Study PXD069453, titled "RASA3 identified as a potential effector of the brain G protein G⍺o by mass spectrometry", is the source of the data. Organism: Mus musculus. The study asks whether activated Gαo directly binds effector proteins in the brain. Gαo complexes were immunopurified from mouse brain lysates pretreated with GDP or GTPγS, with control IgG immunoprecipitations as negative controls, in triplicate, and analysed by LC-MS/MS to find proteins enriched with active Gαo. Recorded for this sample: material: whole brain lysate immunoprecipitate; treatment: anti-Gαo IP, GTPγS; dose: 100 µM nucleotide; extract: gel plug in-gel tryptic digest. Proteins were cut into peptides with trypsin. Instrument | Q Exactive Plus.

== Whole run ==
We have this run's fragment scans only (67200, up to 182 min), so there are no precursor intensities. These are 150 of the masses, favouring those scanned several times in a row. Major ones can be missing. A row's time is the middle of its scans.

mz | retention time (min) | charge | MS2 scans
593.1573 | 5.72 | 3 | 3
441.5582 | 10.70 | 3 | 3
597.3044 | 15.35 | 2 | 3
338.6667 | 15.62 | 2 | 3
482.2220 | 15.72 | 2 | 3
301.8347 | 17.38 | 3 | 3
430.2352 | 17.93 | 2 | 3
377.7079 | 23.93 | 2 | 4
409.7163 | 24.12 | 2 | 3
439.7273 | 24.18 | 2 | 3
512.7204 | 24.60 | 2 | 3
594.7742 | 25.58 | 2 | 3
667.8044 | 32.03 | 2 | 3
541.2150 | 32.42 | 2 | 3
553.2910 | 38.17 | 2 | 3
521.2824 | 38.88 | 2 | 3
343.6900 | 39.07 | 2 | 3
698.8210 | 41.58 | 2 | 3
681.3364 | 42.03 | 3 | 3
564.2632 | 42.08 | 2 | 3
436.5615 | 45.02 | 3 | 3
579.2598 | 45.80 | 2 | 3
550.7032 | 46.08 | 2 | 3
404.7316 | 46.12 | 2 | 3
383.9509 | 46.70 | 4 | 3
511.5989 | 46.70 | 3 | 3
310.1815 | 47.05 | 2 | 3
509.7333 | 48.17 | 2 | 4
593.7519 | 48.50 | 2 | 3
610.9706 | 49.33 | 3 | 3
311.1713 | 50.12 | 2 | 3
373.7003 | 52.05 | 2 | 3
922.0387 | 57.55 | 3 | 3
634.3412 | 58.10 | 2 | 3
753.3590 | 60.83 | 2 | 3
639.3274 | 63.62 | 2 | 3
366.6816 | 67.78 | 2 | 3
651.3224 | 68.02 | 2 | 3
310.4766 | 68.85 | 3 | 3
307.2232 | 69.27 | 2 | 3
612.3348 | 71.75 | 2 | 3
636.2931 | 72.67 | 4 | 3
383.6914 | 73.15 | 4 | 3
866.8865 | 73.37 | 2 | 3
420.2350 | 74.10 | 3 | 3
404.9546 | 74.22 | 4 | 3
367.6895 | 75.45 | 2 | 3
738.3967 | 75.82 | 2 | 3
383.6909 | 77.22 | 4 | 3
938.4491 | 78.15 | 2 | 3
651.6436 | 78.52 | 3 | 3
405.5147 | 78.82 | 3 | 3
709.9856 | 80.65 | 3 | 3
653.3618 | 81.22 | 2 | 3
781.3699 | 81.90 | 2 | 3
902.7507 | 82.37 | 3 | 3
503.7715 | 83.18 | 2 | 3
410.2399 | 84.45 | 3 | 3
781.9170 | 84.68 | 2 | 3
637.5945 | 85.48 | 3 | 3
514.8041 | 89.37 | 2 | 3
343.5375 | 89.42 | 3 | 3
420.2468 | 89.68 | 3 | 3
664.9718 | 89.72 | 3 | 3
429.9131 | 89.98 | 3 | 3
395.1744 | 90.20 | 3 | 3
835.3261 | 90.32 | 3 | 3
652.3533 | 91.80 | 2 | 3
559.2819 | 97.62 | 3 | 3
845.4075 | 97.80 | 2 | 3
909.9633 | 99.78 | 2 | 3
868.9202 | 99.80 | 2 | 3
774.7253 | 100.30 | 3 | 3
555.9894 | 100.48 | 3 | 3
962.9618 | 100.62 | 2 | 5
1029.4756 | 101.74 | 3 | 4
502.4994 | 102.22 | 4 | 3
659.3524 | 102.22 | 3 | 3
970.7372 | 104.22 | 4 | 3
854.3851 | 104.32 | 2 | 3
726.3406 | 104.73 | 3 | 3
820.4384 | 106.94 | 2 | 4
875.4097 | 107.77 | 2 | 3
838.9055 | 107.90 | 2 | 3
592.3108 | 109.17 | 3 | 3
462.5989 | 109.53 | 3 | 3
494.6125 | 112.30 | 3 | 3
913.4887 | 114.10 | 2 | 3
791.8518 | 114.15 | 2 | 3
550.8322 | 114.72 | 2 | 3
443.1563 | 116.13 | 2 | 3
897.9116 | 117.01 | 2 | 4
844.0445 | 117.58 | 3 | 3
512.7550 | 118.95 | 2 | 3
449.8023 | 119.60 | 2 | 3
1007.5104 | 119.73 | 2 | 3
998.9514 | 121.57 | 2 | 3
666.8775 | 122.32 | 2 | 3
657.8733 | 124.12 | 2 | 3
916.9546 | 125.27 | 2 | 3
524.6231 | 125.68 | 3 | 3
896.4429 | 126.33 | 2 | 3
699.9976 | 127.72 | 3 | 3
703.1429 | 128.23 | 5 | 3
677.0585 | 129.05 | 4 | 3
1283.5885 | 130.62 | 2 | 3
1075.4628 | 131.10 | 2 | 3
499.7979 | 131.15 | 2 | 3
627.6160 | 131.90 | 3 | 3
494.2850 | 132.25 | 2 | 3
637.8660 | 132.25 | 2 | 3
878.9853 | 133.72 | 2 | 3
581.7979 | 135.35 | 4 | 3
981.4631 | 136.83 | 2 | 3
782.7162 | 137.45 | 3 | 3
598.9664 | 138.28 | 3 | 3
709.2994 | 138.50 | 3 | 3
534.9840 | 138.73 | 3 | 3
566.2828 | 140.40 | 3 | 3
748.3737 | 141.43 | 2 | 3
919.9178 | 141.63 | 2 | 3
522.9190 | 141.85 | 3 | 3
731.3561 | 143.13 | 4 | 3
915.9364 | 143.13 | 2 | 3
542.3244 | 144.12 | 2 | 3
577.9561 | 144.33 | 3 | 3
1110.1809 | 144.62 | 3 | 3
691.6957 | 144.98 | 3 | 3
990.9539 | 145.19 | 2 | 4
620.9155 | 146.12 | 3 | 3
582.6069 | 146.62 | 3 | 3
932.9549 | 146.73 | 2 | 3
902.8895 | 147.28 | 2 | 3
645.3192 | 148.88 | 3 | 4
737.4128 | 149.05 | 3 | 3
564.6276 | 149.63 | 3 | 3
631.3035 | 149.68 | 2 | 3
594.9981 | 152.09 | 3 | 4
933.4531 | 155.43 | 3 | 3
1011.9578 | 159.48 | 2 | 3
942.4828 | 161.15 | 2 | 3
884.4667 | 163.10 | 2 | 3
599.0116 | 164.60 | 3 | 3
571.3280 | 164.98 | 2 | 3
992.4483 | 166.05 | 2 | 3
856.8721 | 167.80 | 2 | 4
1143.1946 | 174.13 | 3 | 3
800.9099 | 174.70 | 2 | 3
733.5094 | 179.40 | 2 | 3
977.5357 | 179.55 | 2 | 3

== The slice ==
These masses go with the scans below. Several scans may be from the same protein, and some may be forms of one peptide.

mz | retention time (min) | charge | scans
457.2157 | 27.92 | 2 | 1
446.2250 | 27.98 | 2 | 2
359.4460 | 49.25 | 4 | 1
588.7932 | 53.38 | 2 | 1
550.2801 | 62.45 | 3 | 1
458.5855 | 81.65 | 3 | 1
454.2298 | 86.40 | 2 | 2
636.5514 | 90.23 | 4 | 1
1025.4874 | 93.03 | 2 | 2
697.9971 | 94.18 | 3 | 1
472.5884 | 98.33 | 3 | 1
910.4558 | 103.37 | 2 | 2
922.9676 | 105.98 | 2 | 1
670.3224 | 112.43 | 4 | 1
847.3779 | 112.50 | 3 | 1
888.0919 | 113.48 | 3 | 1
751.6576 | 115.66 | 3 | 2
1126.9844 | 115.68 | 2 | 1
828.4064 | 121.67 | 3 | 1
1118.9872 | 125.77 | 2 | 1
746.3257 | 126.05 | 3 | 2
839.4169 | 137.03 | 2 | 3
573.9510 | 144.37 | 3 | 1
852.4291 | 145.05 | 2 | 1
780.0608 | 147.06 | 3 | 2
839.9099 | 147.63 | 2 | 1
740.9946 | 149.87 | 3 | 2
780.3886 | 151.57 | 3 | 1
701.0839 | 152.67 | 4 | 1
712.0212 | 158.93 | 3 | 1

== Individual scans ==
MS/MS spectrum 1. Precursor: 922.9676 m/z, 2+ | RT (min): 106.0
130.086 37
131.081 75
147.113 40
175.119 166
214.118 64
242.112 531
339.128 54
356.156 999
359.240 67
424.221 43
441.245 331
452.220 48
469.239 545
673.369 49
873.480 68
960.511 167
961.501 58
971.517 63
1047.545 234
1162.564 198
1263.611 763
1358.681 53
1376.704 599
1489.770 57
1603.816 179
Identified fragments: 175.119 y1 +R; 359.240 y3 +AI; 673.369 y6 +NAE; 873.480 y8 +SL; 960.511 y9 +S; 1047.545 y10 +S; 1162.564 y11 +D; 1263.611 y12 +T; 1376.704 y13 +I; 1489.770 y14 +I; 1603.816 y15 +N; 242.112 b2 +[Delta:H(2)C(2)]-SQ; 356.156 b3 +N; 469.239 b4 +I; 1358.681 y13-H2O; 339.128 b3-NH3; 452.220 b4-NH3; 214.118 a2; 441.245 a4
Possible sequences:
1. [Delta:H(2)C(2)]-SQNIITDSSSLNAEAIR [0.70]
2. something unlisted [0.30]
Source protein: Spectrin beta chain, non-erythrocytic 1 (Sptbn1, Q62261), if the peptide is right

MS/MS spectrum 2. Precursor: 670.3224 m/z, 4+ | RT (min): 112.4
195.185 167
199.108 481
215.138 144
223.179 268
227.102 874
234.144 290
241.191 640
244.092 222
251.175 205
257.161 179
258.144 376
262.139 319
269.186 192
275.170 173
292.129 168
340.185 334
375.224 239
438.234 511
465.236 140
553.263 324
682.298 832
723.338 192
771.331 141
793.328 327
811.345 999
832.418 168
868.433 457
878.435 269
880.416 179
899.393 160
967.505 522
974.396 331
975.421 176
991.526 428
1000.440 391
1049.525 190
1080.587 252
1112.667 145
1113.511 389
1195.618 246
Identified fragments: 275.170 y2 +QK; 438.234 y3 +Y; 553.263 y4 +D; 682.298 y5 +E; 811.345 y6 +E; 269.186 b2 +[Acetyl]-LL; 878.435 b7; 991.526 b8 +I; 257.161 y2-H2O; 258.144 y2-NH3; 793.328 y6-H2O; 771.331 y12-H2O²⁺; 251.175 b2-H2O; 241.191 a2; 215.138 int LT; 244.092 int EN; 292.129 int YQ
Possible sequences:
1. [Acetyl]-LLTQHENIKNEIDNYEEDYQK [0.40]
2. something unlisted [0.60]
Source protein: Spectrin beta chain, non-erythrocytic 1 (Sptbn1, Q62261), if the peptide is right

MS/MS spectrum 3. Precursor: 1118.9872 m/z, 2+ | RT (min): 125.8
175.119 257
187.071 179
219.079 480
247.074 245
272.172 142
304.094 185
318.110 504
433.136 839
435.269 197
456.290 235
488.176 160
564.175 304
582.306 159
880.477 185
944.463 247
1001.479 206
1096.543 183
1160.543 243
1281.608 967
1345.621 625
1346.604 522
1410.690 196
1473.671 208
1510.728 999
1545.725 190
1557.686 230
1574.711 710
Identified fragments: 175.119 y1 +R; 435.269 y3 +FL; 582.306 y4 +M[Oxidation]; 944.463 y7 +AQY; 1160.543 y9 +TD; 1345.621 y11 +GQ; 1473.671 y12 +Q; 1574.711 y13 +T; 247.074 b2 +DM; 304.094 b3 +G; 433.136 b4 +E; 564.175 b5 +M; 1096.543 y9-CH4SO; 1281.608 y11-CH4SO; 1510.728 y13-CH4SO; 1557.686 y13-NH3; 219.079 a2; 187.071 int GE; 318.110 int MGE
Possible sequences:
1. DMGEMVTQGQTDAQYM[Oxidation]FLR [0.99]
Source protein: Spectrin beta chain, non-erythrocytic 1 (Sptbn1, Q62261)

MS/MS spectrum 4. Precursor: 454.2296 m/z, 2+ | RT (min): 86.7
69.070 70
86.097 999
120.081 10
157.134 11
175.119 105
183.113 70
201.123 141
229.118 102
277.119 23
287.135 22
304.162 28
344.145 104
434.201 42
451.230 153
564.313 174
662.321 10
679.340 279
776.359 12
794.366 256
Identified fragments: 175.119 y1 +R; 304.162 y2 +E; 451.230 y3 +F; 564.313 y4 +I; 679.340 y5 +D; 794.366 y6 +D; 229.118 b2 +ID; 344.145 b3 +D; 287.135 y2-NH3; 434.201 y3-NH3; 776.359 y6-H2O; 201.123 a2; 277.119 int FE; 86.097 imm(L/I); 120.081 imm(F)
Possible sequences:
1. IDDIFER [0.98]
Source protein: Spectrin beta chain, non-erythrocytic 1 (Sptbn1, Q62261) (or a close relative)

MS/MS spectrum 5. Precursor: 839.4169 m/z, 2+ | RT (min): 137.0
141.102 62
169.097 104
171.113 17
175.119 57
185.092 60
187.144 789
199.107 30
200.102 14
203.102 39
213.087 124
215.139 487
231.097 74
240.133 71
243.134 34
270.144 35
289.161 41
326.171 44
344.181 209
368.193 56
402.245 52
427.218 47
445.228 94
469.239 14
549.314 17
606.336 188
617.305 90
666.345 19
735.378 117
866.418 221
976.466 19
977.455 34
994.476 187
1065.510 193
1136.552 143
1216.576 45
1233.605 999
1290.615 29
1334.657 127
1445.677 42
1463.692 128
Identified fragments: 175.119 y1 +R; 289.161 y2 +N; 402.245 y3 +L; 549.314 y4 +F; 606.336 y5 +G; 735.378 y6 +E; 866.418 y7 +M; 994.476 y8 +Q; 1065.510 y9 +A; 1136.552 y10 +A; 1233.605 y11 +P; 617.305 y11²⁺; 1334.657 y12 +T; 1463.692 y13 +E; 215.139 b2 +TL; 344.181 b3 +E; 445.228 b4 +T; 976.466 y8-H2O; 977.455 y8-NH3; 1216.576 y11-NH3; 1445.677 y13-H2O; 326.171 b3-H2O; 427.218 b4-H2O; 666.345 b7-H2O; 187.144 a2; 141.102 int PA-CO; 169.097 int PA; 171.113 int TP-CO; 199.107 int TP; 200.102 int AQ; 203.102 int ET-CO; 213.087 int ET-H2O; 231.097 int ET; 240.133 int PAA; 243.134 int LE; 270.144 int TPA; 368.193 int PAAQ
Possible sequences:
1. TLETPAAQMEGFLNR [0.99]
Source protein: Spectrin beta chain, non-erythrocytic 1 (Sptbn1, Q62261)

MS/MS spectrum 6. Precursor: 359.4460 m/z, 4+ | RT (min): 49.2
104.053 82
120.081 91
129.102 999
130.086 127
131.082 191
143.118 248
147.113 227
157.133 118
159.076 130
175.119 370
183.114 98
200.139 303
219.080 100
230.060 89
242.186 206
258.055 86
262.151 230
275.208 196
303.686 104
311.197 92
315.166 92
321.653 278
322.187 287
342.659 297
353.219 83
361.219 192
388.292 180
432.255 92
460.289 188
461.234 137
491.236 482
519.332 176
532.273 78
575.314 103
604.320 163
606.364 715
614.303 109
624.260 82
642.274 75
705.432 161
Identified fragments: 147.113 y1 +K; 275.208 y2 +K; 388.292 y3 +L; 519.332 y4 +M; 606.364 y5 +S; 303.686 y5²⁺; 705.432 y6 +V; 353.219 y6²⁺; 432.255 y8²⁺ +SA; 200.139 b2 +AK; 315.166 b3 +D; 129.102 y1-H2O; 130.086 y1-NH3; 183.114 b2-NH3; 642.274 b6-NH3; 104.053 imm(M)
Possible sequences:
1. AKDEQSAVSMLKK [0.99]
Source protein: Spectrin beta chain, non-erythrocytic 1 (Sptbn1, Q62261)

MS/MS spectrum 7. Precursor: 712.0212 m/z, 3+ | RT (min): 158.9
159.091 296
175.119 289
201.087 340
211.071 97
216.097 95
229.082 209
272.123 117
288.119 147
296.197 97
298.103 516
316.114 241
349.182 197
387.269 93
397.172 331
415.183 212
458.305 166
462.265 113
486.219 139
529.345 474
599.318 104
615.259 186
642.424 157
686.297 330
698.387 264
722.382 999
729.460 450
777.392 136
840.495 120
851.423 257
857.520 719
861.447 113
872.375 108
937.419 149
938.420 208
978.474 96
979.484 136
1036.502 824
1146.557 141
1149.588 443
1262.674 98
Identified fragments: 175.119 y1 +R; 349.182 y3 +SS; 462.265 y4 +L; 722.382 y6 +PY; 851.423 y7 +E; 979.484 y8 +Q; 1036.502 y9 +G; 1149.588 y10 +L; 1262.674 y11 +L; 229.082 b2 +[Acetyl]-DA; 316.114 b3 +S; 415.183 b4 +V; 486.219 b5 +A; 615.259 b6 +E; 686.297 b7 +A; 872.375 b8 +W; 211.071 b2-H2O; 298.103 b3-H2O; 397.172 b4-H2O; 201.087 a2; 288.119 a3; 272.123 int AEA; 159.091 imm(W)
Possible sequences:
1. [Acetyl]-DASVAEAWLLGQEPYLSSR [0.85]
2. something unlisted [0.15]
Source protein: Spectrin beta chain, non-erythrocytic 1 (Sptbn1, Q62261)

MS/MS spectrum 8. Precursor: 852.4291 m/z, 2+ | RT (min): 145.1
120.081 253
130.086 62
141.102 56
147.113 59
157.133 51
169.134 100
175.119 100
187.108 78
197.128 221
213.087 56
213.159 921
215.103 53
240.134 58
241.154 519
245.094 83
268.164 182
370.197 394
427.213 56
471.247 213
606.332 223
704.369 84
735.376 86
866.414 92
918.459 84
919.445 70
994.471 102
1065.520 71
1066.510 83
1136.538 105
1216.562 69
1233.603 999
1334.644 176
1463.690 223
Relative to scan 5, the neutral mass is about 26.02 Da heavier. Shared peaks include scan 5's y6, y7, y8, y9, y10, y11, y12 and y13. Moved by the same mass: that scan's b3 to 370.197, b4 to 471.247.
Identified fragments: 175.119 y1 +R; 606.332 y5; 735.376 y6 +E; 866.414 y7 +M; 994.471 y8 +Q; 1065.520 y9 +A; 1136.538 y10 +A; 1233.603 y11 +P; 1334.644 y12 +T; 1463.690 y13 +E; 241.154 b2 +[Delta:H(2)C(2)]-TL; 370.197 b3 +E; 471.247 b4 +T; 1216.562 y11-NH3; 213.159 a2; 240.134 int PAA; 120.081 imm(F)
Possible sequences:
1. [Delta:H(2)C(2)]-TLETPAAQMEGFLNR [0.80]
2. something unlisted [0.20]
Source protein: Spectrin beta chain, non-erythrocytic 1 (Sptbn1, Q62261), if the peptide is right

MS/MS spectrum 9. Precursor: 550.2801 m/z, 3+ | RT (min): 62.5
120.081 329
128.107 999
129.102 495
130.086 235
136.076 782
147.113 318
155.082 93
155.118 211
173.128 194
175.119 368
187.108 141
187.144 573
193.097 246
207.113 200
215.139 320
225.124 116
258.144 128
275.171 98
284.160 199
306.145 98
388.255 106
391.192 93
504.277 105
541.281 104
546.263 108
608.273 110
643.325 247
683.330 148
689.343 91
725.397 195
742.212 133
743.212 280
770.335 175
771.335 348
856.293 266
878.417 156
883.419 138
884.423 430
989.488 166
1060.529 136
Identified fragments: 147.113 y1 +K; 275.171 y2 +Q; 388.255 y3 +I; 689.343 y6 +ADD; 989.488 y9 +GDK; 1060.529 y10 +A; 683.330 y13²⁺ +AAY; 284.160 b2 +[Acetyl]-LQ; 129.102 y1-H2O; 130.086 y1-NH3; 258.144 y2-NH3; 128.107 a1; 306.145 int AAY; 136.076 imm(Y)
Possible sequences:
1. [Acetyl]-LQAAYAGDKADDIQK [0.85]
2. something unlisted [0.15]
Source protein: Spectrin beta chain, non-erythrocytic 1 (Sptbn1, Q62261)

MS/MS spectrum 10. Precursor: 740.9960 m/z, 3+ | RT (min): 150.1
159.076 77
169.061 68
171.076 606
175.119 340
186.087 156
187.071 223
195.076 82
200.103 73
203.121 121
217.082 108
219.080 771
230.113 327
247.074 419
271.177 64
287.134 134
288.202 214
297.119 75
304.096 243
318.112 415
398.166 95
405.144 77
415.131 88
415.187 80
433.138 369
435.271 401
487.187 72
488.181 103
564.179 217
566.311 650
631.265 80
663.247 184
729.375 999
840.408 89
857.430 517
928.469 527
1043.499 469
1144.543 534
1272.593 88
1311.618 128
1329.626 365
Relative to scan 3, the neutral mass is about 15.99 Da lighter. Recurring here: scan 3's b2, b3, b4, b5, y1 and y3. Moved by the same mass: scan 3's y4 to 566.311, y7 to 928.469, y9 to 1144.543, y11 to 1329.626.
Identified fragments: 175.119 y1 +R; 288.202 y2 +L; 435.271 y3 +F; 566.311 y4 +M; 729.375 y5 +Y; 857.430 y6 +Q; 928.469 y7 +A; 1043.499 y8 +D; 1144.543 y9 +T; 1272.593 y10 +Q; 1329.626 y11 +G; 247.074 b2 +DM; 304.096 b3 +G; 433.138 b4 +E; 564.179 b5 +M; 663.247 b6 +V; 271.177 y2-NH3; 840.408 y6-NH3; 1311.618 y11-H2O; 415.131 b4-H2O; 219.080 a2; 405.144 a4; 159.076 int GE-CO; 169.061 int GE-H2O; 186.087 int QG; 187.071 int GE; 200.103 int AQ; 217.082 int TD; 230.113 int TQ; 287.134 int TQG; 318.112 int MGE
Possible sequences:
1. DMGEMVTQGQTDAQYMFLR [0.99]
Source protein: Spectrin beta chain, non-erythrocytic 1 (Sptbn1, Q62261)

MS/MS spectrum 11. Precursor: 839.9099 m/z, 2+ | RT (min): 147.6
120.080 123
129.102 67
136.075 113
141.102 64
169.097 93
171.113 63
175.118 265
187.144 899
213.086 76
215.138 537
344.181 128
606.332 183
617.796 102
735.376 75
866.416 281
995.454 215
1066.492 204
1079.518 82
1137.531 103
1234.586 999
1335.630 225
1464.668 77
Against scan 5, the neutral mass is about 0.99 Da heavier. Shared peaks include that scan's b2, b3, y1, y5, y6 and y7. Shifted by that mass, divided by the ion's charge: scan 5's y8 to 995.454, y9 to 1066.492, y10 to 1137.531, y11 to 1234.586, y11²⁺ to 617.796.
Identified fragments: 175.118 y1 +R; 606.332 y5; 735.376 y6 +E; 866.416 y7 +M; 995.454 y8 +Q[Deamidated]; 1066.492 y9 +A; 1137.531 y10 +A; 1234.586 y11 +P; 617.796 y11²⁺; 1335.630 y12 +T; 1464.668 y13 +E; 215.138 b2 +TL; 344.181 b3 +E; 187.144 a2; 141.102 int PA-CO; 169.097 int PA; 120.080 imm(F)
Possible sequences:
1. TLETPAAQ[Deamidated]MEGFLNR [0.99]
Source protein: Spectrin beta chain, non-erythrocytic 1 (Sptbn1, Q62261)

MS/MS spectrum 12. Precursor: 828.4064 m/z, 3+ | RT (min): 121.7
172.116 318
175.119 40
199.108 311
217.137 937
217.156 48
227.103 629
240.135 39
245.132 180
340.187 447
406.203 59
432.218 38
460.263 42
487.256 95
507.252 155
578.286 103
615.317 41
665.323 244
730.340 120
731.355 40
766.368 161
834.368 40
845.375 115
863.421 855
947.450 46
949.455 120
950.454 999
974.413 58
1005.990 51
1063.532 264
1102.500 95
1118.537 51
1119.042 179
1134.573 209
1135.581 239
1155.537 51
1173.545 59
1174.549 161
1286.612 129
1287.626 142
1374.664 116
Identified fragments: no assignments
Possible sequences: no confident match

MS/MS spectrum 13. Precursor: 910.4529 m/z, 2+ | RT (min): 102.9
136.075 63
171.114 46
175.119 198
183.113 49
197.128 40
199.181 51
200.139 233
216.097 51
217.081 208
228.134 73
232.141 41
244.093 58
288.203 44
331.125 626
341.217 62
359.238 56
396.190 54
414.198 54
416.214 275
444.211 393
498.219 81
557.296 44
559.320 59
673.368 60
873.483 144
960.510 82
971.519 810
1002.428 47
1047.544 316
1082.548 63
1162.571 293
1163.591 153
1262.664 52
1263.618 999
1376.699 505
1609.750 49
Identified fragments: 175.119 y1 +R; 288.203 y2 +I; 359.238 y3 +A; 559.320 y5 +AE; 673.368 y6 +N; 873.483 y8 +SL; 960.510 y9 +S; 1047.544 y10 +S; 1162.571 y11 +D; 1263.618 y12 +T; 1376.699 y13 +I; 217.081 b2 +SQ[Deamidated]; 331.125 b3 +N; 444.211 b4 +I; 557.296 b5 +I; 416.214 a4; 200.139 int NI-CO; 216.097 int Q[Deamidated]N-CO; 228.134 int NI; 244.093 int Q[Deamidated]N; 341.217 int NII
Possible sequences:
1. SQ[Deamidated]NIITDSSSLNAEAIR [0.75]
2. SQN[Deamidated]IITDSSSLNAEAIR [0.20]
Source protein: Spectrin beta chain, non-erythrocytic 1 (Sptbn1, Q62261)

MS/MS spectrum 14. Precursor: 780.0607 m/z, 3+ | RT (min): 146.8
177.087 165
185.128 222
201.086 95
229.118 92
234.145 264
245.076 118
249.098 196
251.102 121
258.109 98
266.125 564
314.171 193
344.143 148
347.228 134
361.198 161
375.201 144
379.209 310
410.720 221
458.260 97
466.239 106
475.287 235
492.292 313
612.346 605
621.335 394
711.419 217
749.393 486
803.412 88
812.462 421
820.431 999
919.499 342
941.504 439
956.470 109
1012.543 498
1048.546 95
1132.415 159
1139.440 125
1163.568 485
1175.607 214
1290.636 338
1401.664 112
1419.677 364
Identified fragments: 234.145 y2 +SK; 347.228 y3 +L; 475.287 y4 +Q; 612.346 y5 +H; 711.419 y6 +V; 812.462 y7 +T; 941.504 y8 +E; 1012.543 y9 +A; 1175.607 y10 +Y; 1290.636 y11 +D; 1419.677 y12 +E; 266.125 b2 +HQ; 379.209 b3 +I; 492.292 b4 +L; 621.335 b5 +E; 749.393 b6 +Q; 375.201 b6²⁺; 820.431 b7 +A; 410.720 b7²⁺; 919.499 b8 +V; 1048.546 b9 +E; 1163.568 b10 +D; 458.260 y4-NH3; 1401.664 y12-H2O; 249.098 b2-NH3; 361.198 b3-H2O; 803.412 b7-NH3; 201.086 int AE; 229.118 int VE; 245.076 int ED; 258.109 int EQ; 344.143 int VED; 466.239 int TVHQ
Possible sequences:
1. HQILEQAVEDYAETVHQLSK [0.99]
Source protein: Spectrin beta chain, non-erythrocytic 1 (Sptbn1, Q62261)

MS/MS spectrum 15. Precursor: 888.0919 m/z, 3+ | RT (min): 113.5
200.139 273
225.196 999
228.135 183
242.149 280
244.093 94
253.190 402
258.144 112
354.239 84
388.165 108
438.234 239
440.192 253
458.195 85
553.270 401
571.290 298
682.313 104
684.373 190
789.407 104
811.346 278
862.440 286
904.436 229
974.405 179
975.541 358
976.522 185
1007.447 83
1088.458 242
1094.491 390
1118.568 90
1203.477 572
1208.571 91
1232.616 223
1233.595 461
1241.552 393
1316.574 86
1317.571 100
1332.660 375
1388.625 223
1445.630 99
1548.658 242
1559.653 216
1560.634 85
Identified fragments: 438.234 y3 +YQK; 553.270 y4 +D; 682.313 y5 +E; 811.346 y6 +E; 974.405 y7 +Y; 1088.458 y8 +N; 1203.477 y9 +D; 1316.574 y10 +I; 1445.630 y11 +E; 1559.653 y12 +N; 253.190 b2 +[Delta:H(2)C(2)]-LL; 354.239 b3 +T; 862.440 b7; 975.541 b8 +I; 258.144 y2-NH3; 225.196 a2; 200.139 int NI-CO; 228.135 int NI; 244.093 int EN; 1317.571 y10 13C
Possible sequences:
1. [Delta:H(2)C(2)]-LLTQHENIKNEIDNYEEDYQK [0.90]
Source protein: Spectrin beta chain, non-erythrocytic 1 (Sptbn1, Q62261)

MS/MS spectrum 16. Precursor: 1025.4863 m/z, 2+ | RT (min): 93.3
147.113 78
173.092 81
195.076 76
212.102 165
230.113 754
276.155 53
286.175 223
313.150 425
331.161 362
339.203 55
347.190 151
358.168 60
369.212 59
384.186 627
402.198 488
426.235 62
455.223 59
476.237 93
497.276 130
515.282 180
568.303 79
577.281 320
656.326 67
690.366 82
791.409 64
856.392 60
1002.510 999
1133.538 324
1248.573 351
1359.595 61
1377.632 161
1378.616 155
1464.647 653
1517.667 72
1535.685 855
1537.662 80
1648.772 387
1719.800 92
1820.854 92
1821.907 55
Identified fragments: 147.113 y1 +K; 276.155 y2 +E; 347.190 y3 +A; 476.237 y4 +E; 577.281 y5 +T; 690.366 y6 +L; 791.409 y7 +T; 1002.510 y9 +PN; 1133.538 y10 +M; 1248.573 y11 +D; 1464.647 y13 +SE; 1535.685 y14 +A; 1648.772 y15 +I; 1719.800 y16 +A; 1820.854 y17 +T; 230.113 b2 +TQ; 331.161 b3 +T; 402.198 b4 +A; 515.282 b5 +I; 1359.595 y12-H2O; 1517.667 y14-H2O; 212.102 b2-H2O; 313.150 b3-H2O; 384.186 b4-H2O; 497.276 b5-H2O; 568.303 b6-H2O; 656.326 b7-NH3; 173.092 int TA; 286.175 int TAI; 426.235 int PNTL
Possible sequences:
1. TQTAIASEDMPNTLTEAEK [0.99]
Source protein: Spectrin beta chain, non-erythrocytic 1 (Sptbn1, Q62261)

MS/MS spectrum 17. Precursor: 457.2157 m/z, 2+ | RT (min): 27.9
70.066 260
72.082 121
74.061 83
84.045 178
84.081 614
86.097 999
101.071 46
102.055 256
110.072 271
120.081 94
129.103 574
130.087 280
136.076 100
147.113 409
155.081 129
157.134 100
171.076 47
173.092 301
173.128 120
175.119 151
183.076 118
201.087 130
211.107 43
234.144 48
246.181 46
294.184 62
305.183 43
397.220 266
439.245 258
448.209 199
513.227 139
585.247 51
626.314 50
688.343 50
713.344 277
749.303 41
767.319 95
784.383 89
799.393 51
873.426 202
Identified fragments: 147.113 y1 +K; 234.144 y2 +S; 305.183 y3 +A; 513.227 y5 +GE[Cation:Na]; 626.314 y6 +L; 713.344 y7 +S; 784.383 y8 +A; 201.087 b2 +EA; 767.319 b8; 129.103 y1-H2O; 130.087 y1-NH3; 183.076 b2-H2O; 749.303 b8-H2O; 102.055 a1; 173.092 a2; 448.209 parent-H2O²⁺; 84.045 imm(E-H2O); 84.081 imm(K-NH3); 86.097 imm(L/I)
Possible sequences:
1. EASLGEASK with a sodium ion in place of a proton (+21.982 Da) (unlocalised) [0.90]
Source protein: Spectrin beta chain, non-erythrocytic 1 (Sptbn1, Q62261)

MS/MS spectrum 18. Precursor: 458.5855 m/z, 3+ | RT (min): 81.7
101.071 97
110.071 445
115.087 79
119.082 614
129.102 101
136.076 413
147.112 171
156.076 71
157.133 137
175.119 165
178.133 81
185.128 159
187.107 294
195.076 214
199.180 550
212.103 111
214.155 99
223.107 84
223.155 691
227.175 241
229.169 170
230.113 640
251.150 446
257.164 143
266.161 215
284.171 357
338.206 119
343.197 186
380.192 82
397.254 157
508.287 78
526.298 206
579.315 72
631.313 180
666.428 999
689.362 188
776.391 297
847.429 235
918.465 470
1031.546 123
Identified fragments: 147.112 y1 +K; 284.171 y2 +H; 397.254 y3 +L; 526.298 y4 +E; 689.362 y5 +Y; 776.391 y6 +S; 847.429 y7 +A; 918.465 y8 +A; 1031.546 y9 +L; 230.113 b2 +TQ; 343.197 b3 +I; 129.102 y1-H2O; 266.161 y2-H2O; 508.287 y4-H2O; 212.103 b2-H2O; 157.133 int LA-CO; 185.128 int LA; 199.180 int IL-CO; 223.155 int LH-CO; 227.175 int IL; 251.150 int LH; 380.192 int ELH; 101.071 imm(Q); 110.071 imm(H); 136.076 imm(Y)
Possible sequences:
1. TQILAASYELHK [0.99]
Source protein: Spectrin beta chain, non-erythrocytic 1 (Sptbn1, Q62261)

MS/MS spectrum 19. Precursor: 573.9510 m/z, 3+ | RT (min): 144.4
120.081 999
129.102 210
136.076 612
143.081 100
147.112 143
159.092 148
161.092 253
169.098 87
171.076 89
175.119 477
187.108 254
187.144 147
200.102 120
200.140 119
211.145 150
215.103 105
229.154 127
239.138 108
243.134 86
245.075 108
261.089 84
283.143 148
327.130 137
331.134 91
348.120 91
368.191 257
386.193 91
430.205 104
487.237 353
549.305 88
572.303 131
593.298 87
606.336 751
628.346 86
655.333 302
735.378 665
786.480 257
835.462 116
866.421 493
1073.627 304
Compared with scan 5, the neutral mass is about 42.01 Da heavier. Recurring here: scan 5's y1, y4, y5, y6 and y7. Shifted by that mass: that scan's b3 to 386.193, b4 to 487.237.
Identified fragments: 175.119 y1 +R; 549.305 y4 +FLN; 606.336 y5 +G; 735.378 y6 +E; 368.191 y6²⁺; 866.421 y7 +M; 386.193 b3 +[Acetyl]-TLE; 487.237 b4 +T; 655.333 b6 +PA; 239.138 b2-H2O; 229.154 a2; 143.081 int AA; 169.098 int PA; 200.102 int AQ; 243.134 int LE; 261.089 int ME; 120.081 imm(F)
Possible sequences:
1. [Acetyl]-TLETPAAQMEGFLNR [0.90]
Source protein: Spectrin beta chain, non-erythrocytic 1 (Sptbn1, Q62261)

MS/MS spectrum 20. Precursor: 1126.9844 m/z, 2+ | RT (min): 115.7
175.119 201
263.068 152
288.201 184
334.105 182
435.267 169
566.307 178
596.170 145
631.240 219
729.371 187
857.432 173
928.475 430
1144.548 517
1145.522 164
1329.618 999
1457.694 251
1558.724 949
Against scan 3, this peptide measures about 15.99 Da heavier. Shared peaks include that scan's y1 and y3. Shifted by that mass: scan 3's b2 to 263.068.
Identified fragments: 175.119 y1 +R; 288.201 y2 +L; 435.267 y3 +F; 566.307 y4 +M; 729.371 y5 +Y; 857.432 y6 +Q; 928.475 y7 +A; 1144.548 y9 +TD; 1329.618 y11 +GQ; 1457.694 y12 +Q; 1558.724 y13 +T; 263.068 b2 +DM[Oxidation]; 596.170 b5 +GEM[Oxidation]; 631.240 b6-CH4SO; 334.105 int M[Oxidation]GE
Possible sequences:
1. DM[Oxidation]GEM[Oxidation]VTQGQTDAQYMFLR [0.99]
Source protein: Spectrin beta chain, non-erythrocytic 1 (Sptbn1, Q62261)

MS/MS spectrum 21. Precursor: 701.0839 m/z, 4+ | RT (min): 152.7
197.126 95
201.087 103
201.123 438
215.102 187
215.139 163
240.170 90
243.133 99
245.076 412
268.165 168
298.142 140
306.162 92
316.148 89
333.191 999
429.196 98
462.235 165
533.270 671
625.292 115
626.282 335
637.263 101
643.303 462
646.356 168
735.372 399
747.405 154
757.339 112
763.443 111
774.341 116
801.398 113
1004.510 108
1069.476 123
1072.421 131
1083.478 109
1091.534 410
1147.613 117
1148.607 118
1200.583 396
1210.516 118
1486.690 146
Identified fragments: 333.191 y2 +WK; 462.235 y3 +E; 533.270 y4 +A; 646.356 y5 +I; 747.405 y6 +T; 1004.510 y9 +DAA; 1091.534 y10 +S; 1486.690 y14; 215.102 b2 +VD; 316.148 b3 +T; 643.303 b6 +VNN; 774.341 b7 +M; 298.142 b3-H2O; 625.292 b6-H2O; 626.282 b6-NH3; 1072.421 b10-NH3; 1069.476 b21-H2O²⁺; 197.126 int TI-H2O; 201.087 int AE; 201.123 int TV; 215.139 int TI; 243.133 int EL; 245.076 int DE; 429.196 int ADEL
Possible sequences:
1. VDTVNNMADELINSGHSDAATIAEWK [0.90]
Source protein: Spectrin beta chain, non-erythrocytic 1 (Sptbn1, Q62261)

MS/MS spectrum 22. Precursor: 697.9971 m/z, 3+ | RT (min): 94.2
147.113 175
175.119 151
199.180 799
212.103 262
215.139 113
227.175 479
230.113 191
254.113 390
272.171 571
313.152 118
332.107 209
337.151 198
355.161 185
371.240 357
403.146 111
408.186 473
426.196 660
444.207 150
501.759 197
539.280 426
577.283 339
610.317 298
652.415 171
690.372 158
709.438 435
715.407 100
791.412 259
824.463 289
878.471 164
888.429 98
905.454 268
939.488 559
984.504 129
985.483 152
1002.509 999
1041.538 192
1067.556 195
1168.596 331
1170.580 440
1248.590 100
Identified fragments: 147.113 y1 +K; 577.283 y5; 690.372 y6 +L; 791.412 y7 +T; 905.454 y8 +N; 1002.509 y9 +P; 501.759 y9²⁺; 1248.590 y11 +DM; 444.207 b4; 888.429 y8-NH3; 984.504 y9-H2O; 985.483 y9-NH3; 254.113 b2-H2O; 355.161 b3-H2O; 426.196 b4-H2O; 539.280 b5-H2O; 610.317 b6-H2O; 212.103 int PN; 215.139 int TL; 230.113 int QT; 313.152 int PNT; 332.107 int SED; 403.146 int ASED
Possible sequences:
1. [Acetyl]-TQTAIASEDMPNTLTEAEK [0.30]
2. something unlisted [0.70]
Source protein: Spectrin beta chain, non-erythrocytic 1 (Sptbn1, Q62261), if the peptide is right

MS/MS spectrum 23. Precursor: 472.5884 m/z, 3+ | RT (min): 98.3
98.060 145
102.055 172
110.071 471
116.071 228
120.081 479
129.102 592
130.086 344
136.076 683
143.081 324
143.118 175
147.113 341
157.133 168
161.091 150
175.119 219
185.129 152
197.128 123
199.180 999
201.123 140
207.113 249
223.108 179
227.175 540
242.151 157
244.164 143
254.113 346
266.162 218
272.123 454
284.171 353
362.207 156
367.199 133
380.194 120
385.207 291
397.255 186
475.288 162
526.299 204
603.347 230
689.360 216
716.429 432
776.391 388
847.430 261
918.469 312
Against scan 18, the neutral mass is about 42.01 Da heavier. Shared peaks include scan 18's y1, y2, y3, y4, y5, y6, y7 and y8. Moved by the same mass: scan 18's b2 to 272.123, b3 to 385.207.
Identified fragments: 147.113 y1 +K; 284.171 y2 +H; 397.255 y3 +L; 526.299 y4 +E; 689.360 y5 +Y; 776.391 y6 +S; 847.430 y7 +A; 918.469 y8 +A; 272.123 b2 +[Acetyl]-TQ; 385.207 b3 +I; 129.102 y1-H2O; 130.086 y1-NH3; 266.162 y2-H2O; 254.113 b2-H2O; 367.199 b3-H2O; 116.071 a1; 143.081 int AA; 157.133 int LA-CO; 185.129 int LA; 199.180 int IL-CO; 227.175 int IL; 242.151 int QI; 380.194 int ELH; 102.055 imm(E); 110.071 imm(H); 136.076 imm(Y)
Possible sequences:
1. [Acetyl]-TQILAASYELHK [0.85]
2. something unlisted [0.15]
Source protein: Spectrin beta chain, non-erythrocytic 1 (Sptbn1, Q62261)

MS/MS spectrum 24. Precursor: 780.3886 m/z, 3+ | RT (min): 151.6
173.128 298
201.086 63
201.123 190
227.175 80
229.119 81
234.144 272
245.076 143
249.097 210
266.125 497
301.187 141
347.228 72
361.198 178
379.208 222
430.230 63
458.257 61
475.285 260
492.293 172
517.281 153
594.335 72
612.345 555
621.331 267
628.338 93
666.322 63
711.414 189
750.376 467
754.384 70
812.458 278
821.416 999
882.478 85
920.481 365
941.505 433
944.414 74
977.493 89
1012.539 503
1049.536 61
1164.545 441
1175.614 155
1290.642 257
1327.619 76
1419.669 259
Against scan 14, this peptide measures about 0.98 Da heavier. Recurring here: scan 14's y5, y6, y7, y8, y9, y10, y11 and y12. Moved by the same mass: that scan's b6 to 750.376, b7 to 821.416, b8 to 920.481, b9 to 1049.536, b10 to 1164.545.
Identified fragments: 234.144 y2 +SK; 347.228 y3 +L; 475.285 y4 +Q; 612.345 y5 +H; 711.414 y6 +V; 812.458 y7 +T; 941.505 y8 +E; 1012.539 y9 +A; 1175.614 y10 +Y; 1290.642 y11 +D; 1419.669 y12 +E; 266.125 b2 +HQ; 379.208 b3 +I; 492.293 b4 +L; 621.331 b5 +E; 750.376 b6 +Q[Deamidated]; 821.416 b7 +A; 920.481 b8 +V; 1049.536 b9 +E; 1164.545 b10 +D; 1327.619 b11 +Y; 458.257 y4-NH3; 594.335 y5-H2O; 249.097 b2-NH3; 361.198 b3-H2O; 173.128 int TV-CO; 201.086 int Q[Deamidated]A; 201.123 int TV; 227.175 int IL; 229.119 int VE; 245.076 int ED
Possible sequences:
1. HQILEQ[Deamidated]AVEDYAETVHQLSK [0.99]
Source protein: Spectrin beta chain, non-erythrocytic 1 (Sptbn1, Q62261)

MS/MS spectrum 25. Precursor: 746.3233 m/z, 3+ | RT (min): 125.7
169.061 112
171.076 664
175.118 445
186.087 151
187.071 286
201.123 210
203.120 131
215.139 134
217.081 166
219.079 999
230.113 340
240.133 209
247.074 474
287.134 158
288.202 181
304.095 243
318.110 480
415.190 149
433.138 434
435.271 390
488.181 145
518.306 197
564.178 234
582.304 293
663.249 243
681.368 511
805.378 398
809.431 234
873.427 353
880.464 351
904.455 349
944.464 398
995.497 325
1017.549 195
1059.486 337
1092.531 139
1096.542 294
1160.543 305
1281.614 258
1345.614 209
Same neutral mass as scan 3, at another charge and at about the same time. Recurring here: that scan's b4, b5, y1, y3, y4, y7, y9 and y11.
Identified fragments: 175.118 y1 +R; 288.202 y2 +L; 435.271 y3 +F; 582.304 y4 +M[Oxidation]; 873.427 y6 +QY; 944.464 y7 +A; 1059.486 y8 +D; 1160.543 y9 +T; 1345.614 y11 +GQ; 247.074 b2 +DM; 304.095 b3 +G; 433.138 b4 +E; 564.178 b5 +M; 663.249 b6 +V; 518.306 y4-CH4SO; 681.368 y5-CH4SO; 809.431 y6-CH4SO; 880.464 y7-CH4SO; 995.497 y8-CH4SO; 1096.542 y9-CH4SO; 1281.614 y11-CH4SO; 219.079 a2; 169.061 int GE-H2O; 186.087 int QG; 187.071 int GE; 201.123 int VT; 217.081 int TD; 230.113 int TQ; 287.134 int TQG; 318.110 int MGE; 415.190 int TQGQ
Possible sequences:
1. DMGEMVTQGQTDAQYM[Oxidation]FLR [0.90]
Source protein: Spectrin beta chain, non-erythrocytic 1 (Sptbn1, Q62261)

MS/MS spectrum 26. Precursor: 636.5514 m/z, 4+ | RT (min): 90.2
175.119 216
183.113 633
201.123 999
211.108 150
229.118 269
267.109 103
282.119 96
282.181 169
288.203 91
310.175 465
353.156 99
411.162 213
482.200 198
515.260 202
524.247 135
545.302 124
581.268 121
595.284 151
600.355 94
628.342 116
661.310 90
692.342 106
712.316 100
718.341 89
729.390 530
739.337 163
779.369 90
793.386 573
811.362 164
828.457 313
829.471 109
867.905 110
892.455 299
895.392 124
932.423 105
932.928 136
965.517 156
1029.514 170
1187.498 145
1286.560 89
Identified fragments: 175.119 y1 +R; 545.302 y4 +LQE; 692.342 y5 +M[Oxidation]; 793.386 y6 +T; 892.455 y7 +V; 1029.514 y8 +H; 515.260 y8²⁺; 661.310 y10²⁺ +YE; 811.362 y13²⁺ +GQD; 867.905 y14²⁺ +L; 932.423 y15²⁺ +E; 739.337 y19³⁺; 229.118 b2 +EV; 628.342 y5-CH4SO; 729.390 y6-CH4SO; 828.457 y7-CH4SO; 965.517 y8-CH4SO; 779.369 y13-CH4SO²⁺; 211.108 b2-H2O; 310.175 b3-H2O; 201.123 a2; 267.109 int HE; 282.119 int GSH; 353.156 int AGSH; 411.162 int GSHE; 932.928 y15²⁺ 13C
Possible sequences:
1. EVVAGSHELGQDYEHVTM[Oxidation]LQER [0.99]
Source protein: Spectrin beta chain, non-erythrocytic 1 (Sptbn1, Q62261)

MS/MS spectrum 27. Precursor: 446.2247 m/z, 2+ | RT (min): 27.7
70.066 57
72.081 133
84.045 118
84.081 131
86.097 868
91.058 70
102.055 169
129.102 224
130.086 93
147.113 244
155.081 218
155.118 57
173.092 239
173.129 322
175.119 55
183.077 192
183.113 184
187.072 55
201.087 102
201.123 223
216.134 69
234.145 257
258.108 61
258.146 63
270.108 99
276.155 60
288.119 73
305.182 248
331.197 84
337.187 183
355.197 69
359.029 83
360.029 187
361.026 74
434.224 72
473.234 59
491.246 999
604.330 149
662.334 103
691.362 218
Relative to scan 17, the neutral mass is about 21.98 Da lighter. Shared peaks include that scan's b2, y1, y2 and y3. Shifted by that mass: that scan's y5 to 491.246, y6 to 604.330, y7 to 691.362.
Identified fragments: 147.113 y1 +K; 234.145 y2 +S; 305.182 y3 +A; 434.224 y4 +E; 491.246 y5 +G; 604.330 y6 +L; 691.362 y7 +S; 201.087 b2 +EA; 288.119 b3 +S; 129.102 y1-H2O; 130.086 y1-NH3; 216.134 y2-H2O; 473.234 y5-H2O; 183.077 b2-H2O; 270.108 b3-H2O; 102.055 a1; 173.092 a2; 173.129 int SL-CO; 183.113 int SL-H2O; 187.072 int GE; 201.123 int SL; 258.108 int GEA; 258.146 int SLG; 84.045 imm(E-H2O); 84.081 imm(K-NH3); 86.097 imm(L/I)
Possible sequences:
1. EASLGEASK [0.99]
Source protein: Spectrin beta chain, non-erythrocytic 1 (Sptbn1, Q62261)

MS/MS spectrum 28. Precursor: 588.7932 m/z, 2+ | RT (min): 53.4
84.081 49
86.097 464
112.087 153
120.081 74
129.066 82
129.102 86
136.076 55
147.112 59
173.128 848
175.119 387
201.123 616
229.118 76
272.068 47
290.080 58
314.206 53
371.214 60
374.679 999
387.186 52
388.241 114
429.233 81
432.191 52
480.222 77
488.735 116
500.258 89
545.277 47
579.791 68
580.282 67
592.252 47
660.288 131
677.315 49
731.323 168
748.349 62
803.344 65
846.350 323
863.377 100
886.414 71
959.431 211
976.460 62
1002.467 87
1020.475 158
Identified fragments: 175.119 y1 +R; 388.241 y3 +GR; 677.315 y5 +C[Carbamidomethyl]E; 748.349 y6 +A; 374.679 y6²⁺; 863.377 y7 +D; 432.191 y7²⁺; 976.460 y8 +L; 488.735 y8²⁺; 545.277 y9²⁺ +L; 201.123 b2 +SL; 314.206 b3 +L; 429.233 b4 +D; 1002.467 b9; 371.214 y3-NH3; 500.258 y4-NH3; 660.288 y5-NH3; 731.323 y6-NH3; 959.431 y8-NH3; 480.222 y8-NH3²⁺; 173.128 a2; 579.791 parent-H2O²⁺; 580.282 parent-NH3²⁺; 229.118 int LD; 272.068 int C[Carbamidomethyl]E-H2O; 290.080 int C[Carbamidomethyl]E; 86.097 imm(L/I); 112.087 imm(R-NH3)
Possible sequences:
1. SLLDAC[Carbamidomethyl]EGRR [0.99]
Source protein: Spectrin beta chain, non-erythrocytic 1 (Sptbn1, Q62261)

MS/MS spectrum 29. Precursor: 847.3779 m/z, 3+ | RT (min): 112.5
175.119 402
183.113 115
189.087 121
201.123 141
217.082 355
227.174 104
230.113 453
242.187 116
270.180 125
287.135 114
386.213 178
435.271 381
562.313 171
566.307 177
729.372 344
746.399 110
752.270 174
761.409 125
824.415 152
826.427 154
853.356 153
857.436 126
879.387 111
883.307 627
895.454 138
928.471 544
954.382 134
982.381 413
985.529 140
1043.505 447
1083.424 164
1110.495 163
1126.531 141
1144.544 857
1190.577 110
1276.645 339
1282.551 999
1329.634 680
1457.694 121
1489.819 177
Relative to scan 20, the neutral mass is about 287.16 Da heavier. Shared peaks include scan 20's y3, y4, y5, y6, y7, y9, y11 and y12. Shifted by that mass: scan 20's b5 to 883.307 (b7 here).
Identified fragments: 175.119 y1 +R; 435.271 y3 +FL; 566.307 y4 +M; 729.372 y5 +Y; 857.436 y6 +Q; 928.471 y7 +A; 1043.505 y8 +D; 1144.544 y9 +T; 1329.634 y11 +GQ; 1457.694 y12 +Q; 752.270 b6; 883.307 b7 +M; 982.381 b8 +V; 1083.424 b9 +T; 1126.531 y9-H2O; 954.382 a8; 183.113 int VT-H2O; 189.087 int TD-CO; 201.123 int VT; 217.082 int TD; 230.113 int TQ; 287.135 int TQG
Possible sequences:
1. M[Oxidation]RDM[Oxidation]GEMVTQGQTDAQYMFLR [0.85]
2. something unlisted [0.15]
Source protein: Spectrin beta chain, non-erythrocytic 1 (Sptbn1, Q62261)

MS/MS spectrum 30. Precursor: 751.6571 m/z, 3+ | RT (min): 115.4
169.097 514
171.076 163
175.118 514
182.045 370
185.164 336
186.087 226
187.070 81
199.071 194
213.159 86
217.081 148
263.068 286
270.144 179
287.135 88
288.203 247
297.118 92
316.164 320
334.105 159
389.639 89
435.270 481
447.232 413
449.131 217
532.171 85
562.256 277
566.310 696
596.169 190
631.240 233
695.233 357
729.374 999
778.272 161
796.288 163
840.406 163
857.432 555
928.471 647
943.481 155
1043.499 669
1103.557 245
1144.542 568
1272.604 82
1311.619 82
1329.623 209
The same neutral mass as scan 20, at another charge and at about the same time. Recurring here: that scan's y2, y3, y4, y5, y6, y7, y9 and y11.
Identified fragments: 175.118 y1 +R; 288.203 y2 +L; 435.270 y3 +F; 566.310 y4 +M; 729.374 y5 +Y; 857.432 y6 +Q; 928.471 y7 +A; 1043.499 y8 +D; 1144.542 y9 +T; 1272.604 y10 +Q; 1329.623 y11 +G; 263.068 b2 +DM[Oxidation]; 449.131 b4 +GE; 596.169 b5 +M[Oxidation]; 695.233 b6 +V; 796.288 b7 +T; 840.406 y6-NH3; 1311.619 y11-H2O; 199.071 b2-CH4SO; 532.171 b5-CH4SO; 631.240 b6-CH4SO; 778.272 b7-H2O; 186.087 int QG; 187.070 int GE; 217.081 int TD; 287.135 int TQG; 334.105 int M[Oxidation]GE
Possible sequences:
1. DM[Oxidation]GEM[Oxidation]VTQGQTDAQYMFLR [0.99]
Source protein: Spectrin beta chain, non-erythrocytic 1 (Sptbn1, Q62261)

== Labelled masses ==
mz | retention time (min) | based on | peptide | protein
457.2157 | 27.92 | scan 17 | EASLGEASK with a sodium ion in place of a proton (+21.982 Da) (unlocalised) | Sptbn1
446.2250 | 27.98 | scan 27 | EASLGEASK | Sptbn1
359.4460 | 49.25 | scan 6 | AKDEQSAVSMLKK | Sptbn1
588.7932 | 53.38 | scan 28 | SLLDAC[Carbamidomethyl]EGRR | Sptbn1
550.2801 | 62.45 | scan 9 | [Acetyl]-LQAAYAGDKADDIQK | Sptbn1
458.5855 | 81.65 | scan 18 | TQILAASYELHK | Sptbn1
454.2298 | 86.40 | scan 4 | IDDIFER | Sptbn1 (or a close relative)
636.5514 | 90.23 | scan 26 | EVVAGSHELGQDYEHVTM[Oxidation]LQER | Sptbn1
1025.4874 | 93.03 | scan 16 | TQTAIASEDMPNTLTEAEK | Sptbn1
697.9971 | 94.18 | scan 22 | [Acetyl]-TQTAIASEDMPNTLTEAEK (only a guess) | Sptbn1, if the peptide is right
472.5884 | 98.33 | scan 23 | [Acetyl]-TQILAASYELHK | Sptbn1
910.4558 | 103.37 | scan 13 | SQ[Deamidated]NIITDSSSLNAEAIR (site uncertain) | Sptbn1
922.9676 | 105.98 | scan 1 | [Delta:H(2)C(2)]-SQNIITDSSSLNAEAIR (uncertain) | Sptbn1, if the peptide is right
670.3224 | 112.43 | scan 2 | [Acetyl]-LLTQHENIKNEIDNYEEDYQK (only a guess) | Sptbn1, if the peptide is right
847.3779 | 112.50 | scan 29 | M[Oxidation]RDM[Oxidation]GEMVTQGQTDAQYMFLR | Sptbn1
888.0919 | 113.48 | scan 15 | [Delta:H(2)C(2)]-LLTQHENIKNEIDNYEEDYQK | Sptbn1
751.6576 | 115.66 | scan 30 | DM[Oxidation]GEM[Oxidation]VTQGQTDAQYMFLR | Sptbn1
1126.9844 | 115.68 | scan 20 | DM[Oxidation]GEM[Oxidation]VTQGQTDAQYMFLR | Sptbn1
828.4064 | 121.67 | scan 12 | no label | -
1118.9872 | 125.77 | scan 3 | DMGEMVTQGQTDAQYM[Oxidation]FLR | Sptbn1
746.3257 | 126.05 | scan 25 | DMGEMVTQGQTDAQYM[Oxidation]FLR | Sptbn1
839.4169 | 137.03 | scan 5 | TLETPAAQMEGFLNR | Sptbn1
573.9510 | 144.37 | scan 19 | [Acetyl]-TLETPAAQMEGFLNR | Sptbn1
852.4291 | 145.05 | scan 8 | [Delta:H(2)C(2)]-TLETPAAQMEGFLNR (uncertain) | Sptbn1, if the peptide is right
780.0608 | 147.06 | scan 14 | HQILEQAVEDYAETVHQLSK | Sptbn1
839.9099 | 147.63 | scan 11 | TLETPAAQ[Deamidated]MEGFLNR | Sptbn1
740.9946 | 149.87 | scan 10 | DMGEMVTQGQTDAQYMFLR | Sptbn1
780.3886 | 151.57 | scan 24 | HQILEQ[Deamidated]AVEDYAETVHQLSK | Sptbn1
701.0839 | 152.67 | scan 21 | VDTVNNMADELINSGHSDAATIAEWK | Sptbn1
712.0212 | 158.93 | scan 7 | [Acetyl]-DASVAEAWLLGQEPYLSSR | Sptbn1

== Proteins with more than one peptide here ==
- Scans 3, 4, 5, 6, 7, 9, 10, 11, 13, 14, 15, 16, 17, 18, 19, 20, 21, 23, 24, 25, 26, 27, 28, 29 and 30: 16 peptides of Spectrin beta chain, non-erythrocytic 1 (Sptbn1, Q62261). These scans cover residues 1055-1063, 1081-1141, 1541-1564, 1621-1653, 1718-1739, 1755-1780, 1798-1809, 1870-1884, 1895-1904, 2025-2043 and 2191-2205 of its 2363 residues. 1 of the peptides could also come from a close relative. Scans 1, 2, 8 and 22 may belong here too.